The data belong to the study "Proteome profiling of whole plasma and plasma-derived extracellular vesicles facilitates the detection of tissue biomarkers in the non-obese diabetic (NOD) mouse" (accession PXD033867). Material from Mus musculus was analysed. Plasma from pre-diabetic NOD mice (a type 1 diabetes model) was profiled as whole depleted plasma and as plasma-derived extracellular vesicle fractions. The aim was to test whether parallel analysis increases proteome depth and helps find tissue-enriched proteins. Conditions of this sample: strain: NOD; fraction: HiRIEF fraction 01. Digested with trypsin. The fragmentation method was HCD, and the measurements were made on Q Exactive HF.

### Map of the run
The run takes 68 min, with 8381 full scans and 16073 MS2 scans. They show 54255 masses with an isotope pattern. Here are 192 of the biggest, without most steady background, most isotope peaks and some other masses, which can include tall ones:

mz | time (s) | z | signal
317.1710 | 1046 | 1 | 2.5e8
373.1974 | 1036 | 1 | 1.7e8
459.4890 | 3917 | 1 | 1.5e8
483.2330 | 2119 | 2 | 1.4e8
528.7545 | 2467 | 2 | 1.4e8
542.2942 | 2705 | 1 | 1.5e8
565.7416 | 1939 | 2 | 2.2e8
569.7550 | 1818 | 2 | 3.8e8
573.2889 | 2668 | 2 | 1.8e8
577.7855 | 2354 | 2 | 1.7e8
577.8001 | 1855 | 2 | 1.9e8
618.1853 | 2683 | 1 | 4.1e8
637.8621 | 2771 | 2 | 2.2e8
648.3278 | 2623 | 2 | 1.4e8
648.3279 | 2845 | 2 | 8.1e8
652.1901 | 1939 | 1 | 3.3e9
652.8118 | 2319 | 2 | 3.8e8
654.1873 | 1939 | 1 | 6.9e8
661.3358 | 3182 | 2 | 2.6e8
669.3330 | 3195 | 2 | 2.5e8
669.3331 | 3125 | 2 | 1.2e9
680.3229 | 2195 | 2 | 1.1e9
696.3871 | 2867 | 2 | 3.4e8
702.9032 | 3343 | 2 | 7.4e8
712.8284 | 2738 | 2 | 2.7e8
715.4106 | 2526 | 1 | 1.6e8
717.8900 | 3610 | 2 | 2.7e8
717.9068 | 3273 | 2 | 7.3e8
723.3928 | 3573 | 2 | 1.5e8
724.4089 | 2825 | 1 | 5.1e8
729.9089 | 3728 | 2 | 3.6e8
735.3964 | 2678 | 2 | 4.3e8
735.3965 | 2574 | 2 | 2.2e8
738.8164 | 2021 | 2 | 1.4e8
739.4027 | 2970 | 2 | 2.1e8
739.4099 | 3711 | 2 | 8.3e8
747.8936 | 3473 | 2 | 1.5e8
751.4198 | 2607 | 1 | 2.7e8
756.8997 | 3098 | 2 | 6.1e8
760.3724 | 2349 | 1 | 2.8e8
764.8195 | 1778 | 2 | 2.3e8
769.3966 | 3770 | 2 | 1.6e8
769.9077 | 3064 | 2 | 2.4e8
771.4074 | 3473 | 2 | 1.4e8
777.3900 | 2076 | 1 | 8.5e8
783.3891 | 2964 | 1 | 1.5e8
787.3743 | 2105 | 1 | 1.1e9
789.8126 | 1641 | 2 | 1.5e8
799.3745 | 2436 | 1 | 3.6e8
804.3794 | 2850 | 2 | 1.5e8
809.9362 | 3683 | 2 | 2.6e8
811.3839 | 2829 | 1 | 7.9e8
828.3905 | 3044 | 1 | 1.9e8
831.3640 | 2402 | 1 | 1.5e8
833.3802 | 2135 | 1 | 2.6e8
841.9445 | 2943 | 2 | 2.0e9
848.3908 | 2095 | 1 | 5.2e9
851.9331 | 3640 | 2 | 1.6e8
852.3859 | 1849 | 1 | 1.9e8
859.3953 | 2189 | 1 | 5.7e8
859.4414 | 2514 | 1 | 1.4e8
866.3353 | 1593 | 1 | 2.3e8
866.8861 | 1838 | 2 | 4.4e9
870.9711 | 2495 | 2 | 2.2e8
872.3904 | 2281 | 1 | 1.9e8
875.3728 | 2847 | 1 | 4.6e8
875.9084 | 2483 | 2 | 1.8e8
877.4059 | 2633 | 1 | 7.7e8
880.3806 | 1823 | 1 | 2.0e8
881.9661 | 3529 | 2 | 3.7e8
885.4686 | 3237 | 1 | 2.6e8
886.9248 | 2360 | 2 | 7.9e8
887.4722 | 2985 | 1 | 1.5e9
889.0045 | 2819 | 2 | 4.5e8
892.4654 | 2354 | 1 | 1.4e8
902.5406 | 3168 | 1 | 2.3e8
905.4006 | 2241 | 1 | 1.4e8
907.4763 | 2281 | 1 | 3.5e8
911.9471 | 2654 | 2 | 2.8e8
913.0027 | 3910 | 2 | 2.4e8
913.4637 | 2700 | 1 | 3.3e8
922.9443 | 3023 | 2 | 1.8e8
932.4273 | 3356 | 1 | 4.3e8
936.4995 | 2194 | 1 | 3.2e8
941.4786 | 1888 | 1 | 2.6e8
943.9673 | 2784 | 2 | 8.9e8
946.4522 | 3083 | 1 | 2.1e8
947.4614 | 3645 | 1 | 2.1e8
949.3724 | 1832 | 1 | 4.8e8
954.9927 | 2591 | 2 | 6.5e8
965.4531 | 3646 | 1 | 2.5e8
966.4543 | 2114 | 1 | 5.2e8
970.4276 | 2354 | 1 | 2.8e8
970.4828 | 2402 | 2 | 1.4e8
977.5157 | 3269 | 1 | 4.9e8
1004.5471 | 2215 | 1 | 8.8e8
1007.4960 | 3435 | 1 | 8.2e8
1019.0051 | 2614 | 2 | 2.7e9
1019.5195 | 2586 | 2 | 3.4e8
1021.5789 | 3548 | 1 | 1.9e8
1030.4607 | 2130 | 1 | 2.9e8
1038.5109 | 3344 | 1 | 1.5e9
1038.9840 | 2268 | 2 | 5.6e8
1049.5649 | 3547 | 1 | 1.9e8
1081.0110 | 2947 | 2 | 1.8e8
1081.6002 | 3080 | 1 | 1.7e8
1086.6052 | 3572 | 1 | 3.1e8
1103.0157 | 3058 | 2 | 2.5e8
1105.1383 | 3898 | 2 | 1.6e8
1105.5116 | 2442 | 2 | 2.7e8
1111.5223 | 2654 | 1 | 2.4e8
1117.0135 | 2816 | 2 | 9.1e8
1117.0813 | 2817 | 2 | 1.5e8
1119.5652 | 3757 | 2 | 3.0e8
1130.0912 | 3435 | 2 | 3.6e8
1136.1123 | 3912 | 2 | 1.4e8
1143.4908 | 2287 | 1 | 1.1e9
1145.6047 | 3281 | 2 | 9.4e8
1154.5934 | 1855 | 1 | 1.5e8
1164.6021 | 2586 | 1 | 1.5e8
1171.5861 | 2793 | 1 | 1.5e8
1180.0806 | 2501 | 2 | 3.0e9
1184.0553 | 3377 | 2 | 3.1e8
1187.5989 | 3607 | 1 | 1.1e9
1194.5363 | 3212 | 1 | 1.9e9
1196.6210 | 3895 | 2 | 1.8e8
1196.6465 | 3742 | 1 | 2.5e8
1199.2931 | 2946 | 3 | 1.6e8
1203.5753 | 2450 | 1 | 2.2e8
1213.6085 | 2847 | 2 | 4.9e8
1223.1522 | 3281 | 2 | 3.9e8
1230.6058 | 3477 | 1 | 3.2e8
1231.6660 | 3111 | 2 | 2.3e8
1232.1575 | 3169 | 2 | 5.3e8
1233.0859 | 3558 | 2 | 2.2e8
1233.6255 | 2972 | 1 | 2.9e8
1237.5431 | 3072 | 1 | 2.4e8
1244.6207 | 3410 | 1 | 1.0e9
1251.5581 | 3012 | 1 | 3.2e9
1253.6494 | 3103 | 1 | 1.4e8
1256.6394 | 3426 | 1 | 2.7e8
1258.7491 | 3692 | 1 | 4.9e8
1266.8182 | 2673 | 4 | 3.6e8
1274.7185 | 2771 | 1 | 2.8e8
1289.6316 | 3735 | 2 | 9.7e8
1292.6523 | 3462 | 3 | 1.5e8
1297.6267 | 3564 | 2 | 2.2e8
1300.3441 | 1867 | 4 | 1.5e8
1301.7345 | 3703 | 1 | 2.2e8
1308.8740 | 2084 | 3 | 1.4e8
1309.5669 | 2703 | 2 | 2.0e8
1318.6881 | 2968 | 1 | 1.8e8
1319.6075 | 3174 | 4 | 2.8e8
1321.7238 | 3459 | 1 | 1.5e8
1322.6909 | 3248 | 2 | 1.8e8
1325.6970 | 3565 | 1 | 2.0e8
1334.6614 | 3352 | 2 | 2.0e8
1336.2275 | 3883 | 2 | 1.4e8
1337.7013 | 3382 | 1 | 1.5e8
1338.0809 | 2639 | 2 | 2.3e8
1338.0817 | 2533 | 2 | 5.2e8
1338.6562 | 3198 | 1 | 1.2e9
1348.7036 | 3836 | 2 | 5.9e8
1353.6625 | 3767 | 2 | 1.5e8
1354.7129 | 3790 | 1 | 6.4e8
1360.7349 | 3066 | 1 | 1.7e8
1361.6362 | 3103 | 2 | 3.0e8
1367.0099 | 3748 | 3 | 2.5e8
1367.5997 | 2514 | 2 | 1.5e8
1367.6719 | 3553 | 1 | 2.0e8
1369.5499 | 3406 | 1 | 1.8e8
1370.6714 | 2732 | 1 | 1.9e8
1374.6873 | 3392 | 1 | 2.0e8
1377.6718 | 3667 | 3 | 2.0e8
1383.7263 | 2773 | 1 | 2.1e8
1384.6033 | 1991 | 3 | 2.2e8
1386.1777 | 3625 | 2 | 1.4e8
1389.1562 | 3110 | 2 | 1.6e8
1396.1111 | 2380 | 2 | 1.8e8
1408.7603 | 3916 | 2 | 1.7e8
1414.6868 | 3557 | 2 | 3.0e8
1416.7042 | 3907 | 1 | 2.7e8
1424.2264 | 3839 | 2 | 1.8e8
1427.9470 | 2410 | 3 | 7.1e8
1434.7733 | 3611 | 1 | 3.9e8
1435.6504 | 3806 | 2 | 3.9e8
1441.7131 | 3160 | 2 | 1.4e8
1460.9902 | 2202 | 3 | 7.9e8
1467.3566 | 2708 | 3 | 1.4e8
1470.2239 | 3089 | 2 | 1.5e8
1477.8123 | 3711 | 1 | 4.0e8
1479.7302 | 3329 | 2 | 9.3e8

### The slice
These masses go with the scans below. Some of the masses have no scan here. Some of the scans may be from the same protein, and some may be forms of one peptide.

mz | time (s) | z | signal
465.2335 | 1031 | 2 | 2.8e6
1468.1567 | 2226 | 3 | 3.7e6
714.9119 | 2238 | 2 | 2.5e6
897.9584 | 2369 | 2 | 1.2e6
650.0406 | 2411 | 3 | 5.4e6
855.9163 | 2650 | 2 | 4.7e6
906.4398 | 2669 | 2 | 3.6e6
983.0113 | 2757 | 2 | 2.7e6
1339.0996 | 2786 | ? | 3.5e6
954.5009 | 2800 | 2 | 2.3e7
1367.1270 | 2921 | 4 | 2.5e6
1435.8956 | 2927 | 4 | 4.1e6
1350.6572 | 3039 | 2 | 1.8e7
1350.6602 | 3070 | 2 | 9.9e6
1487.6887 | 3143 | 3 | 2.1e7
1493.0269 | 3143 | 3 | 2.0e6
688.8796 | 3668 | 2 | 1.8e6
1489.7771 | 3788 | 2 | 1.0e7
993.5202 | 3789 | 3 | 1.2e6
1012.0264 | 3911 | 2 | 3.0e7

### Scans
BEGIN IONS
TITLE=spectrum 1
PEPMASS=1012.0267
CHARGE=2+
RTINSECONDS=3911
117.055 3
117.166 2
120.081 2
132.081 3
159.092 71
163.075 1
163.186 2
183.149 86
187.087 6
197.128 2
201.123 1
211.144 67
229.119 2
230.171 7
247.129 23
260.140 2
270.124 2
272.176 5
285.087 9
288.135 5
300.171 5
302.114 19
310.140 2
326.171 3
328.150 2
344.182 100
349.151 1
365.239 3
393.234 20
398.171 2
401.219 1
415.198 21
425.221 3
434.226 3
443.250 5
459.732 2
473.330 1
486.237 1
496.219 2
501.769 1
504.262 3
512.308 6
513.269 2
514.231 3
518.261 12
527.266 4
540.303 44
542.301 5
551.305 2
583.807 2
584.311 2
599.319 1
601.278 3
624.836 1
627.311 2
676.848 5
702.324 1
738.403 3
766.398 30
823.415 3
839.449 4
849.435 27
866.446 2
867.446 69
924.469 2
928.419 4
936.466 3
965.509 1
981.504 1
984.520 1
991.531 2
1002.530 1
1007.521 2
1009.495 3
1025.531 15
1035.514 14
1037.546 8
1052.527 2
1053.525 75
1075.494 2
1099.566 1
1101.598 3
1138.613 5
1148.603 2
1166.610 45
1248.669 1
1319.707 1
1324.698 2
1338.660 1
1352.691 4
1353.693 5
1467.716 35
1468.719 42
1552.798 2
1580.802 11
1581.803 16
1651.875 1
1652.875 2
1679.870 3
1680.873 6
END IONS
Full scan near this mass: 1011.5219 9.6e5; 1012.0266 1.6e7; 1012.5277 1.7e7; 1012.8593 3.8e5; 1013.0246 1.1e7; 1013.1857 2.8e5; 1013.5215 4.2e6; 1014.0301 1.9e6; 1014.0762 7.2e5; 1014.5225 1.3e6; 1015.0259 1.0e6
What each peak is:
mz,ion
344.182,y3
183.149,PL-CO internal
1053.525,b6
159.092,imm. W
867.446,b5
211.144,PL internal
1166.610,b7
540.303,b2
1468.719,b9 iso1
1467.716,b9
766.398,b4
849.435,b5-H2O
247.129,y2
415.198,IWD internal
393.234,b1
302.114,WD internal
1581.803,b10 iso1
1025.531,a6
1035.514,b6-H2O
1580.802,b10
230.171,tag ion
512.308,a2
1680.873,b11 iso1
300.171,WI internal
272.176,WI-CO internal
288.135,TW internal
443.250,y4
1353.693,b8 iso1
1138.613,a7
1352.691,b8
839.449,a5
365.239,a1
1679.870,b11
738.403,a4
326.171,y3-H2O
514.231,PETW internal
601.278,WIWD internal
627.311,PETWI internal
1552.798,a10
328.150,PET internal
1148.603,b7-H2O
310.140,PET-H2O internal
1324.698,a8
120.081,imm. F
229.119,y2-H2O
197.128,VP internal
270.124,TW-H2O internal
260.140,TW-CO internal
1652.875,a11 iso1
401.219,TWI internal
1651.875,a11
Candidate: [TMT6plex]-YFPETWIWDLVPLD, almost certain
From: Pregnancy zone protein (Pzp, Q61838)

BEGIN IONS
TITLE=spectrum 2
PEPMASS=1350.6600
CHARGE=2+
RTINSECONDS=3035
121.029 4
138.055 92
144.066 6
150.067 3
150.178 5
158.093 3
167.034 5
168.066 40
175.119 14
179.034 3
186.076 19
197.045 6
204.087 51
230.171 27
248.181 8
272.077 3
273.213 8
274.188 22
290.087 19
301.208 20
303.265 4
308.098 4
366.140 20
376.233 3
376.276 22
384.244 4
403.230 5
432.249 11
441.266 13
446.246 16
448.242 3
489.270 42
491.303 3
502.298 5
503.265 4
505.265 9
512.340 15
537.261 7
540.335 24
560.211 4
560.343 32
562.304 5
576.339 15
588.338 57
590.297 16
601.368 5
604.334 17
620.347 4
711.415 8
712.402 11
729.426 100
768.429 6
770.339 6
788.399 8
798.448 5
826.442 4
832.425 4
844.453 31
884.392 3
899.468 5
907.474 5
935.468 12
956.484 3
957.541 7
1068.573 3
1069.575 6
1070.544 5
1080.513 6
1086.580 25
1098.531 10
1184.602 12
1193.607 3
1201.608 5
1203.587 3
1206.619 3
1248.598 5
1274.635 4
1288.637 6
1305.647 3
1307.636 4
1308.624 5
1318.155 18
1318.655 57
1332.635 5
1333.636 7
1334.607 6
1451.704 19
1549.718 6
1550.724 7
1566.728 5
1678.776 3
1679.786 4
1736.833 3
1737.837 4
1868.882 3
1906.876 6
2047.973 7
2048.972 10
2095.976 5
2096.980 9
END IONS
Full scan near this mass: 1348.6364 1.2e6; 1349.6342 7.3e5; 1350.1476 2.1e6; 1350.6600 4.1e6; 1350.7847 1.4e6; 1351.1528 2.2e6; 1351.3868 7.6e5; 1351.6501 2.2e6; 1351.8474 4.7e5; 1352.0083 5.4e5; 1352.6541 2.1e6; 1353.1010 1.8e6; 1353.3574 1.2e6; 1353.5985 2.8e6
What each peak is:
mz,ion
729.426,y6
588.338,b4
1318.655,p-CH4SO++ iso1
489.270,b3
560.343,a4
844.453,y7
230.171,tag ion
1086.580,y9
274.188,y2
301.208,b1
1451.704,y12
1318.155,p-CH4SO++
175.119,y1
1184.602,b10-CH4SO
432.249,b2
712.402,y6-NH3
2048.972,y18-CH4SO iso1
711.415,y6-H2O
273.213,a1
957.541,y8
1550.724,b13-CH4SO iso1
2047.973,y18-CH4SO
768.429,b6-CH4SO
1549.718,b13-CH4SO
1288.637,y11
1906.876,b16-CH4SO
1069.575,b9-CH4SO
1566.728,y13
601.368,y5
403.230,y3
1248.598,b10
1201.608,y10
502.298,y4
899.468,b7-CH4SO
826.442,y7-H2O
1737.837,y15 iso1
1679.786,b14-CH4SO iso1
832.425,b6
1736.833,y15
1068.573,y9-H2O
1678.776,b14-CH4SO
956.484,b8-CH4SO
158.093,y1-NH3
Candidate: [TMT6plex]-AMGVPM[Oxidation]MGLDYSDEIN[Deamidated]QVVEVR with an M+1 precursor, highly likely
From: Pregnancy zone protein (Pzp, Q61838)

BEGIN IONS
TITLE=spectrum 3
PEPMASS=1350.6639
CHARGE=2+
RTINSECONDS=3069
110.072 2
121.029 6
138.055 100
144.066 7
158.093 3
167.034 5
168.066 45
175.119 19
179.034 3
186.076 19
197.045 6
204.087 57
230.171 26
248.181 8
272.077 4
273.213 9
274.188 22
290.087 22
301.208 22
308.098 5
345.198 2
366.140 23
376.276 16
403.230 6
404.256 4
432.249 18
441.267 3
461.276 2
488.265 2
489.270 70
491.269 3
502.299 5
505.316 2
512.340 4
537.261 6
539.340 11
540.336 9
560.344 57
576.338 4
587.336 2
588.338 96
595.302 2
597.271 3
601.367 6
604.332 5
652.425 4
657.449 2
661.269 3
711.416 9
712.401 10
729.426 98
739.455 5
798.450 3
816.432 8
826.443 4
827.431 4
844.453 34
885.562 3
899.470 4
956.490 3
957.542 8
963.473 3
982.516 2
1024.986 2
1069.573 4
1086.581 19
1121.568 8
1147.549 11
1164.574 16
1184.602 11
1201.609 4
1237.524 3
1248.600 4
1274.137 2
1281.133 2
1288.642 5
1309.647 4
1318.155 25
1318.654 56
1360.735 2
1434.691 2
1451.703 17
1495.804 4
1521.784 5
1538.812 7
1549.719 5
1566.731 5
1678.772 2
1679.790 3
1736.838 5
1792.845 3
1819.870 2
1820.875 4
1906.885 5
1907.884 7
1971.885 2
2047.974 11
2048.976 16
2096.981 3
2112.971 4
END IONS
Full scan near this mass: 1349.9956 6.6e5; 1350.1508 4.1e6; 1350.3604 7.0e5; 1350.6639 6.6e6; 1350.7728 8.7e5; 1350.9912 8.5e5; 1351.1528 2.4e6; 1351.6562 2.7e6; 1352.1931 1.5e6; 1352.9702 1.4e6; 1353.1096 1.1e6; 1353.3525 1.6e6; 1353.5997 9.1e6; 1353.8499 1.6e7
What each peak is:
mz,ion
729.426,y6
588.338,b4
489.270,b3
560.344,a4
1318.654,p-CH4SO++ iso1
844.453,y7
230.171,tag ion
1318.155,p-CH4SO++
301.208,b1
274.188,y2
1086.581,y9
175.119,y1
432.249,b2
1451.703,y12
2048.976,y18-CH4SO iso1
2047.974,y18-CH4SO
1184.602,b10-CH4SO
712.401,y6-NH3
273.213,a1
711.416,y6-H2O
957.542,y8
816.432,b6
1907.884,b16-CH4SO iso1
601.367,y5
403.230,y3
1288.642,y11
502.299,y4
1566.731,y13
1906.885,b16-CH4SO
1549.719,b13-CH4SO
1736.838,y15
899.470,b7-CH4SO
404.256,a2
826.443,y7-H2O
827.431,y7-NH3
1248.600,b10
1820.875,y16-CH4SO iso1
1201.609,y10
1069.573,b9-CH4SO
963.473,b7
661.269,PMM[Oxidation]GLD internal
158.093,y1-NH3
956.490,b8-CH4SO
461.276,a3
1434.691,b12-CH4SO
1819.870,y16-CH4SO
1678.772,b14-CH4SO
Candidate: [TMT6plex]-AMGVPMM[Oxidation]GLDYSDEIN[Deamidated]QVVEVR with an M+1 precursor, highly likely
From: Pregnancy zone protein (Pzp, Q61838)

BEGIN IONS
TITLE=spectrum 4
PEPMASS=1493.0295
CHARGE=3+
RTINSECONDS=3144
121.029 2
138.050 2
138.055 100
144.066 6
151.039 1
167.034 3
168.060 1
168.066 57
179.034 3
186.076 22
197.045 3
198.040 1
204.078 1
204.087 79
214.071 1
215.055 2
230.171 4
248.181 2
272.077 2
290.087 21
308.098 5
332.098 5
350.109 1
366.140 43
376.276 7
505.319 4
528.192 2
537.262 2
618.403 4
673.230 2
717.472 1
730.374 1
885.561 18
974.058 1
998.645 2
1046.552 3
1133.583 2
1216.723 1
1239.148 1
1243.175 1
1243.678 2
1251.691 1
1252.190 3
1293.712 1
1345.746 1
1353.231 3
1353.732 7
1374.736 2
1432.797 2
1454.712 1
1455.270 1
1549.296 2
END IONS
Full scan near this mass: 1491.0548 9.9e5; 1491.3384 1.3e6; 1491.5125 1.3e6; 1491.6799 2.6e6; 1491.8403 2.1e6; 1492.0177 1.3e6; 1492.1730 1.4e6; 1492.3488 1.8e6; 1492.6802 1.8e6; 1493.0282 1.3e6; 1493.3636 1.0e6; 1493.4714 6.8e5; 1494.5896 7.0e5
What each peak is: none
Candidate: not identified

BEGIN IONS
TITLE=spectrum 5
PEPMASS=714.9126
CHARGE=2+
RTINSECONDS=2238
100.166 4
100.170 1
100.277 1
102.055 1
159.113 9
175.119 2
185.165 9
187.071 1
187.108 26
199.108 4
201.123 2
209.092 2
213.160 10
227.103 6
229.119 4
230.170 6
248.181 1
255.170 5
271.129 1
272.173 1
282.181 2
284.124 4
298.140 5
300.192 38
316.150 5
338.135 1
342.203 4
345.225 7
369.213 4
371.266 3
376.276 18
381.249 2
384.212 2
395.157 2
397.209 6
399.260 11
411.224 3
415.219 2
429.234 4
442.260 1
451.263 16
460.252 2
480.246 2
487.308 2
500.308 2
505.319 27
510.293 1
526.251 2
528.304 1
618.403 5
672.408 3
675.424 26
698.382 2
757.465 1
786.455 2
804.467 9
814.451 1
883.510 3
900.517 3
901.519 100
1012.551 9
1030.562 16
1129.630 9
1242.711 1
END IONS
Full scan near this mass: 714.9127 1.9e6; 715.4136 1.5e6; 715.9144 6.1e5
What each peak is:
mz,ion
901.519,y6
300.192,b3
505.319,y2
675.424,y4
187.108,b2
376.276,y1
451.263,y6++
1030.562,y7
399.260,b4
213.160,VI internal
804.467,y5
1129.630,y8
1012.551,y7-H2O
185.165,VI-CO internal
159.113,a2
230.170,tag ion
227.103,EP internal
397.209,PEGI internal
618.403,y3
229.119,VE internal
342.203,IVE internal
284.124,PEG internal
199.108,EP-CO internal
883.510,y6-H2O
371.266,a4
487.308,y2-H2O
282.181,b3-H2O
526.251,PEGIE internal
500.308,a5
209.092,EP-H2O internal
381.249,b4-H2O
201.123,VE-CO internal
786.455,y5-H2O
528.304,b5
187.071,EG internal
442.260,y6-H2O++
1242.711,y9
510.293,b5-H2O
102.055,imm. E
Candidate: SVIVEPEGIEK[TMT6plex], almost certain
From: Pregnancy zone protein (Pzp, Q61838)

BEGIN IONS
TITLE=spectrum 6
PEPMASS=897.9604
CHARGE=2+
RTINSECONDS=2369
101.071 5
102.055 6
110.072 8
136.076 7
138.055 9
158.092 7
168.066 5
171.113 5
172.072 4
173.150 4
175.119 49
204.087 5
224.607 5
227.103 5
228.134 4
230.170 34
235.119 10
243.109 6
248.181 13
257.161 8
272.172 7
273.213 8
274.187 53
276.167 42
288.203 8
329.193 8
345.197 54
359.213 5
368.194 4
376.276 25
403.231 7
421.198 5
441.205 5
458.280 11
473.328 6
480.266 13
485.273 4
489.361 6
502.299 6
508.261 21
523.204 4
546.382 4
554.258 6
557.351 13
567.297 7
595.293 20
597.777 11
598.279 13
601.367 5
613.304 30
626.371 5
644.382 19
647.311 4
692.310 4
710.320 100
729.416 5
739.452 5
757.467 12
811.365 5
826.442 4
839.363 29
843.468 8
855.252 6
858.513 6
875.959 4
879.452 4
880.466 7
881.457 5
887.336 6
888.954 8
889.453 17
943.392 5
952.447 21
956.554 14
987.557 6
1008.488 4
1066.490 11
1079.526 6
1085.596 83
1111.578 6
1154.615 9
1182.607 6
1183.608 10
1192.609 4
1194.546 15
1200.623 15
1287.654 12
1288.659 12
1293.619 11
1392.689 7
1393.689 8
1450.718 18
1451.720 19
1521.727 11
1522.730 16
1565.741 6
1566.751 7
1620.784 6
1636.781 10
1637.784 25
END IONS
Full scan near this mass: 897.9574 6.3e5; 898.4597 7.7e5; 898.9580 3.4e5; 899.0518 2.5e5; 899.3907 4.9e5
What each peak is:
mz,ion
710.320,b4
1085.596,y9
345.197,b1
274.187,y2
175.119,y1
230.170,tag ion
839.363,b5
508.261,b2
952.447,b6
595.293,b3
1451.720,y12 iso1
1450.718,y12
889.453,p-NH3++
1522.730,b11 iso1
1200.623,y10
1194.546,b8
956.554,y8
480.266,a2
1288.659,y11 iso1
1287.654,y11
1066.490,b7
1521.727,b11
1293.619,b9
888.954,p-H2O++
257.161,y2-NH3
843.468,y7
1393.689,b10 iso1
136.076,imm. Y
158.092,y1-NH3
1392.689,b10
403.231,y3
567.297,a3
102.055,imm. E
1620.784,b12
502.299,y4
243.109,NQ internal
1182.607,y10-H2O
601.367,y5
811.365,a5
101.071,imm. Q
692.310,b4-H2O
228.134,IN internal
826.442,y7-NH3
485.273,y4-NH3
Candidate: [TMT6plex]-DYSDEINQVVEVR, almost certain
From: Pregnancy zone protein (Pzp, Q61838)

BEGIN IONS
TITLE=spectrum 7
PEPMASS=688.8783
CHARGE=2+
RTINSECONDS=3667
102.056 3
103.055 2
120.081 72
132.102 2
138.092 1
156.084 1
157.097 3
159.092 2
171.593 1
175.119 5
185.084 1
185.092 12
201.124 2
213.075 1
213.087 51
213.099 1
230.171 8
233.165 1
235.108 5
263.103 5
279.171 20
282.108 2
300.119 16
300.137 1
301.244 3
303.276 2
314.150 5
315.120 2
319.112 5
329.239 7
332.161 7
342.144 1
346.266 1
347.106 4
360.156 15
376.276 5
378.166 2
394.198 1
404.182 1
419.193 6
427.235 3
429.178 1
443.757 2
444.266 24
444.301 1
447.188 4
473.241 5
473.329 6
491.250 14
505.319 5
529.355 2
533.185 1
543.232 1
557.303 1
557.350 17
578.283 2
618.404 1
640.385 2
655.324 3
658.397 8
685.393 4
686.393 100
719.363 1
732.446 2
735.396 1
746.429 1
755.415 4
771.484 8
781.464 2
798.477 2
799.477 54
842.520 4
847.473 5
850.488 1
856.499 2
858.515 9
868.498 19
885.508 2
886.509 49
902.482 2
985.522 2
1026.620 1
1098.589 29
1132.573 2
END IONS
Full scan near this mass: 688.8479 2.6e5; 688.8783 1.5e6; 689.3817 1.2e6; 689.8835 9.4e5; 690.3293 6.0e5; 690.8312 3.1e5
What each peak is:
mz,ion
686.393,b4
120.081,imm. F
799.477,b5
213.087,PD internal
886.509,b6
1098.589,b8
444.266,b2
279.171,y2
868.498,b6-H2O
557.350,b3
300.119,SPD internal
360.156,PDF internal
491.250,y4
185.092,SP internal
858.515,a6
658.397,a4
230.171,tag ion
771.484,a5
329.239,b1
235.108,DF-CO internal
263.103,DF internal
473.241,y4-H2O
447.188,SPDF internal
157.097,SP-CO internal
301.244,a1
102.056,imm. E
132.102,y1
201.124,IS internal
282.108,SPD-H2O internal
578.283,y5
529.355,a3
781.464,b5-H2O
394.198,y3
Candidate: [TMT6plex]-VDLEISPDFL, almost certain
From: Pregnancy zone protein (Pzp, Q61838)

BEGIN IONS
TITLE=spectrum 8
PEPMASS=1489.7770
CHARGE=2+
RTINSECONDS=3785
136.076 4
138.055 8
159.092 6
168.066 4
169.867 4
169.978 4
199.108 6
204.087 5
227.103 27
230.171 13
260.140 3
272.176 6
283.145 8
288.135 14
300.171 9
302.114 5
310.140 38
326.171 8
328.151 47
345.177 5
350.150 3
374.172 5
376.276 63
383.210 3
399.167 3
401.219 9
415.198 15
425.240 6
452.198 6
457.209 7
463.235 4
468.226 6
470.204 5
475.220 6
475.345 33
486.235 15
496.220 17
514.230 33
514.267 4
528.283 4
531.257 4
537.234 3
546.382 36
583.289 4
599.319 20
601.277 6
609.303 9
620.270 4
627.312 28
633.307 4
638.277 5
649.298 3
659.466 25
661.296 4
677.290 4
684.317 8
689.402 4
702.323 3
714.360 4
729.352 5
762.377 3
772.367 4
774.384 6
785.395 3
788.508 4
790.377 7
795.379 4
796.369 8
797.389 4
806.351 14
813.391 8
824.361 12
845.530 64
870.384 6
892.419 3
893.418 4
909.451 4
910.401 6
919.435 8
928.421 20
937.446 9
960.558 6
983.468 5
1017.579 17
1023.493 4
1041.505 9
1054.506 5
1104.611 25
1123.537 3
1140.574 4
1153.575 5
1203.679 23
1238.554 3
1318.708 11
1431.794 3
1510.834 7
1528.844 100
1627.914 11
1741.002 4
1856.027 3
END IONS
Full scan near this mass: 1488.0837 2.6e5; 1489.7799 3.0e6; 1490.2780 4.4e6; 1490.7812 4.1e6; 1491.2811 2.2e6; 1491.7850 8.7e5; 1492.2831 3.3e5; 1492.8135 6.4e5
What each peak is:
mz,ion
1528.844,y13
845.530,y6
376.276,y1
328.151,PET internal
310.140,PET-H2O internal
546.382,y3
475.345,y2
514.230,PETW internal
627.312,PETWI internal
227.103,PE internal
1104.611,y9
659.466,y4
1203.679,y10
1017.579,y8
415.198,IWD internal
288.135,TW internal
806.351,b6-H2O
230.171,tag ion
824.361,b6
1627.914,y14
1318.708,y11
401.219,TWI internal
300.171,WI internal
937.446,b7
796.369,a6
326.171,PLD internal
919.435,b7-H2O
283.145,a2
813.391,PETWIW internal
1510.834,y13-H2O
159.092,imm. W
199.108,PE-CO internal
272.176,WI-CO internal
601.277,WIWD internal
960.558,y7
475.220,FPET internal
425.240,DLVP internal
374.172,FPE internal
638.277,b5
302.114,WD internal
620.270,b5-H2O
136.076,imm. Y
788.508,y5
528.283,IWDL internal
1741.002,y15
909.451,a7
514.267,WDLV internal
1856.027,y16
537.234,b4
1431.794,y12
383.210,TWI-H2O internal
1238.554,b9
260.140,TW-CO internal
Candidate: YFPETWIWDLVPLDVSGDGELAVK[TMT6plex], almost certain
From: Pregnancy zone protein (Pzp, Q61838)

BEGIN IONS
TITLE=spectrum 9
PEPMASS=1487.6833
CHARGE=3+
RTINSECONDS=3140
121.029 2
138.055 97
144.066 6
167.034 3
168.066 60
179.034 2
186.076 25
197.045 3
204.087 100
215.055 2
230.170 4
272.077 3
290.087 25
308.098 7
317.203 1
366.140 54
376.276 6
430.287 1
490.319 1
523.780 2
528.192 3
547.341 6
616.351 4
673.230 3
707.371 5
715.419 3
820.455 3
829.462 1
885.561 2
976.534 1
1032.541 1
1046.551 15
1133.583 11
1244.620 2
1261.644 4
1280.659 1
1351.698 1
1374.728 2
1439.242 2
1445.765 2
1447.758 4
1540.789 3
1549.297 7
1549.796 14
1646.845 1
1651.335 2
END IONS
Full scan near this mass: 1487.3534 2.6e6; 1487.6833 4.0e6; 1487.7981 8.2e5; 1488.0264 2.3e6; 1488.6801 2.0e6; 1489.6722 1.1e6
What each peak is:
mz,ion
204.087,HexNAc oxonium
138.055,HexNAc fragment oxonium
168.066,HexNAc-2H2O oxonium
366.140,HexHexNAc oxonium
186.076,HexNAc-H2O oxonium
290.087,NeuGc-H2O oxonium
1046.551,y7
1549.796,Y1++ iso1
1133.583,y8
308.098,NeuGc oxonium
1549.297,Y1++
144.066,HexNAc fragment oxonium
376.276,y1
547.341,y3
707.371,y4
230.170,tag ion
1261.644,y9
616.351,b4
1447.758,Y0++
820.455,y5
715.419,b5
528.192,Hex2HexNAc oxonium
1374.728,y10
1445.765,y11
523.780,y7++
1244.620,y9-NH3
430.287,b2
490.319,y2
317.203,b1
829.462,b6
976.534,b7
1280.659,y22-H2O++
Candidate: [TMT6plex]-SLGEVN[Glycan:HexNAc3Hex4NeuGc1]FTATAEALQSPELC[Carbamidomethyl]GNK[TMT6plex] with an M+2 precursor, highly likely
From: Pregnancy zone protein (Pzp, Q61838)

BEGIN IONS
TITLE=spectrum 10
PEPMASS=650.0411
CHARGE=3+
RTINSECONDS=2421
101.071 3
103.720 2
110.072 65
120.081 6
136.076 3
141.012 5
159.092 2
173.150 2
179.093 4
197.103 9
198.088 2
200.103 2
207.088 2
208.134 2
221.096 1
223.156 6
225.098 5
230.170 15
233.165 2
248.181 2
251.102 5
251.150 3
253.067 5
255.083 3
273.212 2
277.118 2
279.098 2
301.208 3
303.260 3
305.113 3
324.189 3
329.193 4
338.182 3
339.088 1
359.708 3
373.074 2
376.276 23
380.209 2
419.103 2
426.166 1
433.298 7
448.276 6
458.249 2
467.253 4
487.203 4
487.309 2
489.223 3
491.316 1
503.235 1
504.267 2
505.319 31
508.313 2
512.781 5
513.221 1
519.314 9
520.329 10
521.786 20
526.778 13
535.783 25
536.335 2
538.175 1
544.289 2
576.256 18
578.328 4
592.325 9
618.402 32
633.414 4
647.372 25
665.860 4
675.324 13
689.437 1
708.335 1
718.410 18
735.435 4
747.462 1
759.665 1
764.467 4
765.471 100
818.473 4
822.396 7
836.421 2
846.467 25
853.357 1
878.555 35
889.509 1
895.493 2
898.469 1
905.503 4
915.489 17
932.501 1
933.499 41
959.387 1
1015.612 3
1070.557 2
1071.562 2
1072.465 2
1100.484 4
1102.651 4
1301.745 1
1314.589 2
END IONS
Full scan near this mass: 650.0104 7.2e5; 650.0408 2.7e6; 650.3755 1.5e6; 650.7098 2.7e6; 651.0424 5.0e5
What each peak is:
mz,ion
765.471,y4
110.072,imm. H
933.499,b7
878.555,y5
618.402,y3
505.319,y2
846.467,b6
647.372,b4
535.783,b8++
376.276,y1
718.410,b5
915.489,b7-H2O
230.170,tag ion
526.778,b8-H2O++
592.325,b9++
197.103,SH-CO internal
519.314,b3
120.081,imm. F
448.276,b2
223.156,HI-CO internal
225.098,SH internal
665.860,b10++
1102.651,y7
818.473,a6
905.503,a7
251.150,HI internal
301.208,b1
101.071,imm. Q
1015.612,y6
338.182,SHI internal
200.103,AQ internal
1071.562,b8 iso1
1070.557,b8
487.309,y2-H2O
207.088,SH-H2O internal
273.212,a1
508.313,y6++
747.462,y4-H2O
1301.745,y9
491.316,a3
Candidate: [TMT6plex]-AFAQAQSHIFIEK[TMT6plex], almost certain
From: Pregnancy zone protein (Pzp, Q61838)

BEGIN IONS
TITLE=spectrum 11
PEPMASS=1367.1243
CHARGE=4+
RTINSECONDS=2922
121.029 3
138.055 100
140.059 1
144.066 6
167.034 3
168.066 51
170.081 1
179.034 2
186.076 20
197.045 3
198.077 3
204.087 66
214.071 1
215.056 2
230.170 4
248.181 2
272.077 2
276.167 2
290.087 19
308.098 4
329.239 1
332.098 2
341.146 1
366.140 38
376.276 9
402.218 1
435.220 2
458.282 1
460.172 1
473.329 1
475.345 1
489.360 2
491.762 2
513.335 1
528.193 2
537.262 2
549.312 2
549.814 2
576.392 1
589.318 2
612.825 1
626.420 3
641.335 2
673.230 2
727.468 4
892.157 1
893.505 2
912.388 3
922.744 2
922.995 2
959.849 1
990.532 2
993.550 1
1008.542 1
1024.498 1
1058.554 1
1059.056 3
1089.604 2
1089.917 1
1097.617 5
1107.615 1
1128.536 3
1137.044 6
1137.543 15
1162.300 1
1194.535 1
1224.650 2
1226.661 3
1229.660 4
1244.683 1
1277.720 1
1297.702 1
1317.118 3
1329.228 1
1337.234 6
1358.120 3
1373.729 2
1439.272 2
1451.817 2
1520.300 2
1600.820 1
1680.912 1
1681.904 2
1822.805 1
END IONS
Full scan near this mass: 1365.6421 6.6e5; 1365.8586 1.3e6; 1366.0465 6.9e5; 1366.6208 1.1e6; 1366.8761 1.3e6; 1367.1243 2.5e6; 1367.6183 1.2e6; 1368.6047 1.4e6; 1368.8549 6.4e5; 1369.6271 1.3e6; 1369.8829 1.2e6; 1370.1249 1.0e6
What each peak is:
mz,ion
138.055,HexNAc fragment oxonium
204.087,HexNAc oxonium
168.066,HexNAc-2H2O oxonium
366.140,HexHexNAc oxonium
186.076,HexNAc-H2O oxonium
376.276,y1
144.066,HexNAc fragment oxonium
1337.234,Y1++
1097.617,y8
230.170,tag ion
727.468,y4
626.420,y3
489.360,y2
528.193,Hex2HexNAc oxonium
549.814,y8++ iso1
549.312,y8++
1681.904,y14 iso1
1600.820,Y4++
329.239,b1
1680.912,y14
Candidate: [TMT6plex]-VNLSFPSAQSLPASDTHLK[TMT6plex] carrying about 2994 Da of N-glycan of unsettled composition, taking the precursor as the M+1 isotope peak, highly likely
From: Pregnancy zone protein (Pzp, Q61838)

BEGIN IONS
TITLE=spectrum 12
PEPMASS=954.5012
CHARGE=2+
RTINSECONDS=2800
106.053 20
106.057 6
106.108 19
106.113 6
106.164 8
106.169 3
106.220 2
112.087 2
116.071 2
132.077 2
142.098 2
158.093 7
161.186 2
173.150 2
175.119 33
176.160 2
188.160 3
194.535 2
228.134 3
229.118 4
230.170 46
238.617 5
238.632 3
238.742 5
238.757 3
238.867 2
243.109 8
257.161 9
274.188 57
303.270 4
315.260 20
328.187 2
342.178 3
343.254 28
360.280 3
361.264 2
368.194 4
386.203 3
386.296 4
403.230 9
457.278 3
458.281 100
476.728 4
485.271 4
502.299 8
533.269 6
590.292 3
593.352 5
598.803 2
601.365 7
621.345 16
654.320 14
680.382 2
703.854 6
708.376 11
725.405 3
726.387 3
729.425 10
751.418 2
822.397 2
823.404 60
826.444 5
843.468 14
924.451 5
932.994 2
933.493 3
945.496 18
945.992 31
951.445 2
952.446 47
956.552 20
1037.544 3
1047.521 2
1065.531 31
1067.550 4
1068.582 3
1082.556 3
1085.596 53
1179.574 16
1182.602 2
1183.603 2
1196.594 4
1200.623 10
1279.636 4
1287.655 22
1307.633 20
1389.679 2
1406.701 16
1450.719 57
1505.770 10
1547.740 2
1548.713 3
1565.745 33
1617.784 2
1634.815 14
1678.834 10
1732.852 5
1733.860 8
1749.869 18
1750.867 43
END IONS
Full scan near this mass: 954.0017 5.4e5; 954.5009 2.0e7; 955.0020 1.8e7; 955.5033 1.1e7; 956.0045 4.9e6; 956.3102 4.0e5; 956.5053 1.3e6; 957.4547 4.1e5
Against scan 6, this peptide measures about 113.08 Da heavier. The peaks in common include that scan's y4, y5, y7, y8, y9, y10, y11 and y12. Moved by the same mass: scan 6's b1 to 458.281 (b2 here), b2 to 621.345 (b3 here), b3 to 708.376 (b4 here), b4 to 823.404 (b5 here), b5 to 952.446 (b6 here).
What each peak is:
mz,ion
458.281,b2
823.404,b5
274.188,y2
1450.719,y12
1085.596,y9
952.446,b6
230.170,tag ion
175.119,y1
1565.745,y13
1065.531,b7
945.992,p-NH3++
343.254,b1
1287.655,y11
1307.633,b9
315.260,a1
956.552,y8
945.496,p-H2O++
621.345,b3
1406.701,b10
1179.574,b8
1634.815,b12
843.468,y7
708.376,b4
1200.623,y10
1505.770,b11
729.425,y6
403.230,y3
257.161,y2-NH3
243.109,NQ internal
502.299,y4
601.365,y5
158.093,y1-NH3
924.451,a6
826.444,y7-NH3
593.352,a3
229.118,VE internal
485.271,y4-NH3
1279.636,a9
1548.713,y13-NH3
342.178,NQV internal
228.134,IN internal
386.203,y3-NH3
1183.603,y10-NH3
1617.784,b12-NH3
680.382,a4
328.187,VVE internal
1047.521,b7-H2O
112.087,imm. R-NH3
1547.740,y13-H2O
1389.679,b10-NH3
1182.602,y10-H2O
Candidate: [TMT6plex]-LDYSDEINQVVEVR, almost certain
From: Pregnancy zone protein (Pzp, Q61838)

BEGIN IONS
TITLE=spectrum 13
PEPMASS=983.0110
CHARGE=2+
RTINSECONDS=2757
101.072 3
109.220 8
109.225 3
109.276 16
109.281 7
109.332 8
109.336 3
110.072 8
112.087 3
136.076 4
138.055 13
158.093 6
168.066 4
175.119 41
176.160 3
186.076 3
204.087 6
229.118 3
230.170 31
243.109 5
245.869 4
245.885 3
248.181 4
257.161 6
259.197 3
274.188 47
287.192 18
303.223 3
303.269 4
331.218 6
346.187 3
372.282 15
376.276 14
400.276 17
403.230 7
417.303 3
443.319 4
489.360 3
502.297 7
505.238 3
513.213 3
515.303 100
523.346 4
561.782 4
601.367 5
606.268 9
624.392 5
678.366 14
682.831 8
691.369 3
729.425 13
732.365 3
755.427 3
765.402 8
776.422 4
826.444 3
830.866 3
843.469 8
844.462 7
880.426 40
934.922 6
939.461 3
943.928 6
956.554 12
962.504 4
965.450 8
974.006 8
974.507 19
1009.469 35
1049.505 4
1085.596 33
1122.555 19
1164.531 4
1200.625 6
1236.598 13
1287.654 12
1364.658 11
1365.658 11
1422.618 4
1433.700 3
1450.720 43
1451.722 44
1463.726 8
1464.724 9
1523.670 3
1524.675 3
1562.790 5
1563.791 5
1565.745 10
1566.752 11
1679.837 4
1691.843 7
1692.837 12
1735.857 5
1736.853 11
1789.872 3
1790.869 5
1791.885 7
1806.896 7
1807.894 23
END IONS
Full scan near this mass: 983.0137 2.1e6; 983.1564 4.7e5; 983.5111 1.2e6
Relative to scan 12, the neutral mass is about 57.02 Da heavier. Shared peaks include that scan's y6, y7, y8, y9, y10, y11, y12 and y13. Shifted by that mass: that scan's b1 to 400.276 (b2 here), b2 to 515.303 (b3 here), b3 to 678.366 (b4 here), b4 to 765.402 (b5 here), b5 to 880.426 (b6 here).
What each peak is:
mz,ion
515.303,b3
274.188,y2
1451.722,y12 iso1
1450.720,y12
175.119,y1
880.426,b6
1009.469,b7
1085.596,y9
230.170,tag ion
974.507,p-NH3++
1122.555,b8
287.192,b1
400.276,b2
372.282,a2
678.366,b4
1236.598,b9
729.425,y6
1692.837,b13 iso1
1287.654,y11
956.554,y8
1365.658,b10 iso1
1364.658,b10
1566.752,y13 iso1
1565.745,y13
1464.724,b11 iso1
765.402,b5
974.006,p-H2O++
843.469,y7
1463.726,b11
1691.843,b13
502.297,y4
403.230,y3
257.161,y2-NH3
1200.625,y10
158.093,y1-NH3
1563.791,b12 iso1
243.109,NQ internal
601.367,y5
1562.790,b12
136.076,imm. Y
259.197,a1
229.118,LD internal
826.444,y7-NH3
112.087,imm. R-NH3
101.072,imm. Q
1433.700,y12-NH3
Candidate: [TMT6plex]-GLDYSDEINQVVEVR, almost certain
From: Pregnancy zone protein (Pzp, Q61838)

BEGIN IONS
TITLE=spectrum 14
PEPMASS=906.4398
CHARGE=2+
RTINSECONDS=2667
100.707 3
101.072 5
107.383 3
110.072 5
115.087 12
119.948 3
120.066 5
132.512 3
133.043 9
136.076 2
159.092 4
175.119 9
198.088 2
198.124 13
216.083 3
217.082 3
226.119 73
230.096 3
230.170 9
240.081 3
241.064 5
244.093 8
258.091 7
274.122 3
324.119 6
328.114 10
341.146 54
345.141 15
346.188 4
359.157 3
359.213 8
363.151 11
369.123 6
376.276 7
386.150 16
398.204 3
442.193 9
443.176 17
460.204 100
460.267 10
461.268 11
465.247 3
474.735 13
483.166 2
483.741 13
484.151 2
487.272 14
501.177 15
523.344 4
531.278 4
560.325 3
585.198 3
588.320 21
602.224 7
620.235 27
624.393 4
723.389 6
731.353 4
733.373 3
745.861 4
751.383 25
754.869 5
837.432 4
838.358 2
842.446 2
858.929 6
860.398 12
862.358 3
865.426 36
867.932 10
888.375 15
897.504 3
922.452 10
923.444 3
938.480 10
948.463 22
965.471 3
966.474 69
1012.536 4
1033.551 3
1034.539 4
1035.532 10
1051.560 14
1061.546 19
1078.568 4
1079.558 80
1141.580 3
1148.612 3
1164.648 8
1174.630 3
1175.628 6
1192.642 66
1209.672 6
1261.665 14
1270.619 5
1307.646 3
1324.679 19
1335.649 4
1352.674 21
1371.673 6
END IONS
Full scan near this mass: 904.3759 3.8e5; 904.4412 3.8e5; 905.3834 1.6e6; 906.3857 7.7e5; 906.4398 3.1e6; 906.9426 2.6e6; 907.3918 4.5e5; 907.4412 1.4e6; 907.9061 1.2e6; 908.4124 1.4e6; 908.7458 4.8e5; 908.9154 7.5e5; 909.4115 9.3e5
What each peak is:
mz,ion
460.204,y4
1079.558,b7
226.119,PQ internal
966.474,b6
1192.642,b8
341.146,PQD internal
865.426,b5
620.235,y5
751.383,b4
948.463,b6-H2O
1352.674,b9
588.320,b3
1061.546,b7-H2O
1324.679,a9
443.176,y4-NH3
386.150,C[Carbamidomethyl]PQ internal
501.177,C[Carbamidomethyl]PQD internal
345.141,y3-H2O
1051.560,a7
487.272,b2
198.124,PQ-CO internal
363.151,y3
938.480,a6
133.043,imm. C(cam)
442.193,y4-H2O
230.170,tag ion
244.093,QD internal
359.213,b1
1164.648,a8
602.224,y5-H2O
258.091,C[Carbamidomethyl]P internal
723.389,a4
101.072,imm. Q
120.066,y1
837.432,a5
1335.649,b9-NH3
560.325,a3
230.096,C[Carbamidomethyl]P-CO internal
1174.630,b8-H2O
733.373,b4-H2O
274.122,LC[Carbamidomethyl] internal
217.082,y2-H2O
136.076,imm. Y
Candidate: [TMT6plex]-EQTYNTLLC[Carbamidomethyl]PQDT, almost certain
From: Pregnancy zone protein (Pzp, Q61838)

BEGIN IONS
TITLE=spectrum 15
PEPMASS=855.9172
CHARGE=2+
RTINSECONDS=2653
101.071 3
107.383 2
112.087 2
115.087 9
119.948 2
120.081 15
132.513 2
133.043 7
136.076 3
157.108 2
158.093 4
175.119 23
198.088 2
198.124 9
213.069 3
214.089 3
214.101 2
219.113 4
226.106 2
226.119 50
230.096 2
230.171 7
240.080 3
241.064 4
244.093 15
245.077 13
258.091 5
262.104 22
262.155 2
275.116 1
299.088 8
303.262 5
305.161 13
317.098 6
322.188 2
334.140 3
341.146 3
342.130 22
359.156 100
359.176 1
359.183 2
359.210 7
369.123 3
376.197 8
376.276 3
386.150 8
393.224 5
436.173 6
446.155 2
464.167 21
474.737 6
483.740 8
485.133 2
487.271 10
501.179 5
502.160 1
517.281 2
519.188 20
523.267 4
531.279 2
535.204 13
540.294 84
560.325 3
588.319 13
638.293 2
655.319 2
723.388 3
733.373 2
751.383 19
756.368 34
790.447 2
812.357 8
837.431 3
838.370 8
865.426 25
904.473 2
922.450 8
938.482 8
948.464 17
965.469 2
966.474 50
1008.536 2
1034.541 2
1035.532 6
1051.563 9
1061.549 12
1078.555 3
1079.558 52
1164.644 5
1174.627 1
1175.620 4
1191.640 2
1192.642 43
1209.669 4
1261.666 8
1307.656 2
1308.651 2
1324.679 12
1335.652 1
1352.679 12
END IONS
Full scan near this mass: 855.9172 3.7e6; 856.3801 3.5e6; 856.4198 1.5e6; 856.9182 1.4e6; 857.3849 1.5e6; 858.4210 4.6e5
Against scan 14, the neutral mass is about 101.05 Da lighter. The peaks in common include scan 14's b2, b3, b4, b5, b6, b7, b8 and b9. Shifted by that mass: that scan's y3 to 262.104 (y2 here), y4 to 359.156 (y3 here), y5 to 519.188 (y4 here).
What each peak is:
mz,ion
359.156,y3
1079.558,b7
226.119,PQ internal
966.474,b6
1192.642,b8
865.426,b5
342.130,y3-NH3
262.104,y2
519.188,y4
751.383,b4
948.464,b6-H2O
244.093,y2-H2O
588.319,b3
245.077,y2-NH3
1061.549,b7-H2O
1324.679,a9
1352.679,b9
487.271,b2
1051.563,a7
198.124,PQ-CO internal
386.150,C[Carbamidomethyl]PQ internal
938.482,a6
359.210,b1
133.043,imm. C(cam)
230.171,tag ion
501.179,y4-H2O
258.091,C[Carbamidomethyl]P internal
1164.644,a8
1175.620,b8-NH3
723.388,a4
101.071,imm. Q
560.325,a3
136.076,imm. Y
341.146,y3-H2O
837.431,a5
733.373,b4-H2O
230.096,C[Carbamidomethyl]P-CO internal
1174.627,b8-H2O
502.160,y4-NH3
1335.652,b9-NH3
Candidate: [TMT6plex]-EQTYNTLLC[Carbamidomethyl]PQD, almost certain
From: Pregnancy zone protein (Pzp, Q61838)

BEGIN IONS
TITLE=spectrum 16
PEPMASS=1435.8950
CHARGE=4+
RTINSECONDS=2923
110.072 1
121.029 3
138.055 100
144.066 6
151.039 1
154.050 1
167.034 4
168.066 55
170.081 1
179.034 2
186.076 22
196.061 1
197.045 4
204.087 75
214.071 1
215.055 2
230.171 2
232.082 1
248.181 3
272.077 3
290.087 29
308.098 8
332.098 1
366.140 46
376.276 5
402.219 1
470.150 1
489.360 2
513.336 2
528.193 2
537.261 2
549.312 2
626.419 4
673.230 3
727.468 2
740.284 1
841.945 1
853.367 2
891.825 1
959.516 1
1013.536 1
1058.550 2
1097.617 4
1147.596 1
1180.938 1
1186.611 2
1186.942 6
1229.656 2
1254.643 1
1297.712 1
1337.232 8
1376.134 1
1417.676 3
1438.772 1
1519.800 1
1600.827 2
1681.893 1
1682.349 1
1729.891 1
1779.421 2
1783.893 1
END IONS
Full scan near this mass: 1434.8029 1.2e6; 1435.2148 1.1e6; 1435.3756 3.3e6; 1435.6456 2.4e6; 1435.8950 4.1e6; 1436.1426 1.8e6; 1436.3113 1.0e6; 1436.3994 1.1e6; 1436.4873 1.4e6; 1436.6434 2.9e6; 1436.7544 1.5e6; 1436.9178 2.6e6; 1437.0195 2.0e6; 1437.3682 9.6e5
What each peak is:
mz,ion
138.055,HexNAc fragment oxonium
204.087,HexNAc oxonium
168.066,HexNAc-2H2O oxonium
366.140,HexHexNAc oxonium
186.076,HexNAc-H2O oxonium
1337.232,Y1++
144.066,HexNAc fragment oxonium
376.276,y1
1097.617,y8
626.419,y3
230.171,tag ion
528.193,Hex2HexNAc oxonium
727.468,y4
1600.827,Y4++
549.312,y8++
489.360,y2
1519.800,Y3++
1013.536,Y3+++
891.825,Y1+++
1438.772,Y2++
959.516,Y2+++
110.072,imm. H
Candidate: [TMT6plex]-VNLSFPSAQSLPASDTHLK[TMT6plex], glycosylated (about 3268 Da of glycan, composition uncertain), taking the precursor as the M+2 isotope peak, highly likely
From: Pregnancy zone protein (Pzp, Q61838)

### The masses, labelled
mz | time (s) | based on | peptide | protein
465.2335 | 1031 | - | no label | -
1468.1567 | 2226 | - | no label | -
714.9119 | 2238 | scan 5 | SVIVEPEGIEK[TMT6plex] | Pzp
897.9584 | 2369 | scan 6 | [TMT6plex]-DYSDEINQVVEVR | Pzp
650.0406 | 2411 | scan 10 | [TMT6plex]-AFAQAQSHIFIEK[TMT6plex] | Pzp
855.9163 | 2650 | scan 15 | [TMT6plex]-EQTYNTLLC[Carbamidomethyl]PQD | Pzp
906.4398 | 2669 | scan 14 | [TMT6plex]-EQTYNTLLC[Carbamidomethyl]PQDT | Pzp
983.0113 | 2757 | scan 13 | [TMT6plex]-GLDYSDEINQVVEVR | Pzp
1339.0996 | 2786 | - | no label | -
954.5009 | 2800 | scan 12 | [TMT6plex]-LDYSDEINQVVEVR | Pzp
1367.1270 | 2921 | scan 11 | [TMT6plex]-VNLSFPSAQSLPASDTHLK[TMT6plex] plus an N-glycan near 2994 Da; its composition is open, taking the precursor as the M+1 isotope peak | Pzp
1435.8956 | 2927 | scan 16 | [TMT6plex]-VNLSFPSAQSLPASDTHLK[TMT6plex], glycosylated (about 3268 Da of glycan, composition uncertain), taking the precursor as the M+2 isotope peak | Pzp
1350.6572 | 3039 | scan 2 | [TMT6plex]-AMGVPM[Oxidation]MGLDYSDEIN[Deamidated]QVVEVR with an M+1 precursor | Pzp
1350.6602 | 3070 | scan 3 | [TMT6plex]-AMGVPMM[Oxidation]GLDYSDEIN[Deamidated]QVVEVR with an M+1 precursor | Pzp
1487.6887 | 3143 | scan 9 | [TMT6plex]-SLGEVN[Glycan:HexNAc3Hex4NeuGc1]FTATAEALQSPELC[Carbamidomethyl]GNK[TMT6plex] with an M+2 precursor | Pzp
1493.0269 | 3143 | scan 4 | no label | -
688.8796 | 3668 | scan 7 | [TMT6plex]-VDLEISPDFL | Pzp
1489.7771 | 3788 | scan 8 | YFPETWIWDLVPLDVSGDGELAVK[TMT6plex] | Pzp
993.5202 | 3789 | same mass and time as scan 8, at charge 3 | YFPETWIWDLVPLDVSGDGELAVK[TMT6plex] | Pzp
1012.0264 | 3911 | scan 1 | [TMT6plex]-YFPETWIWDLVPLD | Pzp

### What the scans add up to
- Scans 1, 2, 3, 5, 6, 7, 8, 9, 10, 11, 12, 13, 14, 15 and 16: 13 peptides of Pregnancy zone protein (Pzp, Q61838). These scans cover residues 567-585, 719-740, 746-769, 838-847, 876-898, 914-937 and 1061-1073 of its 1495 residues.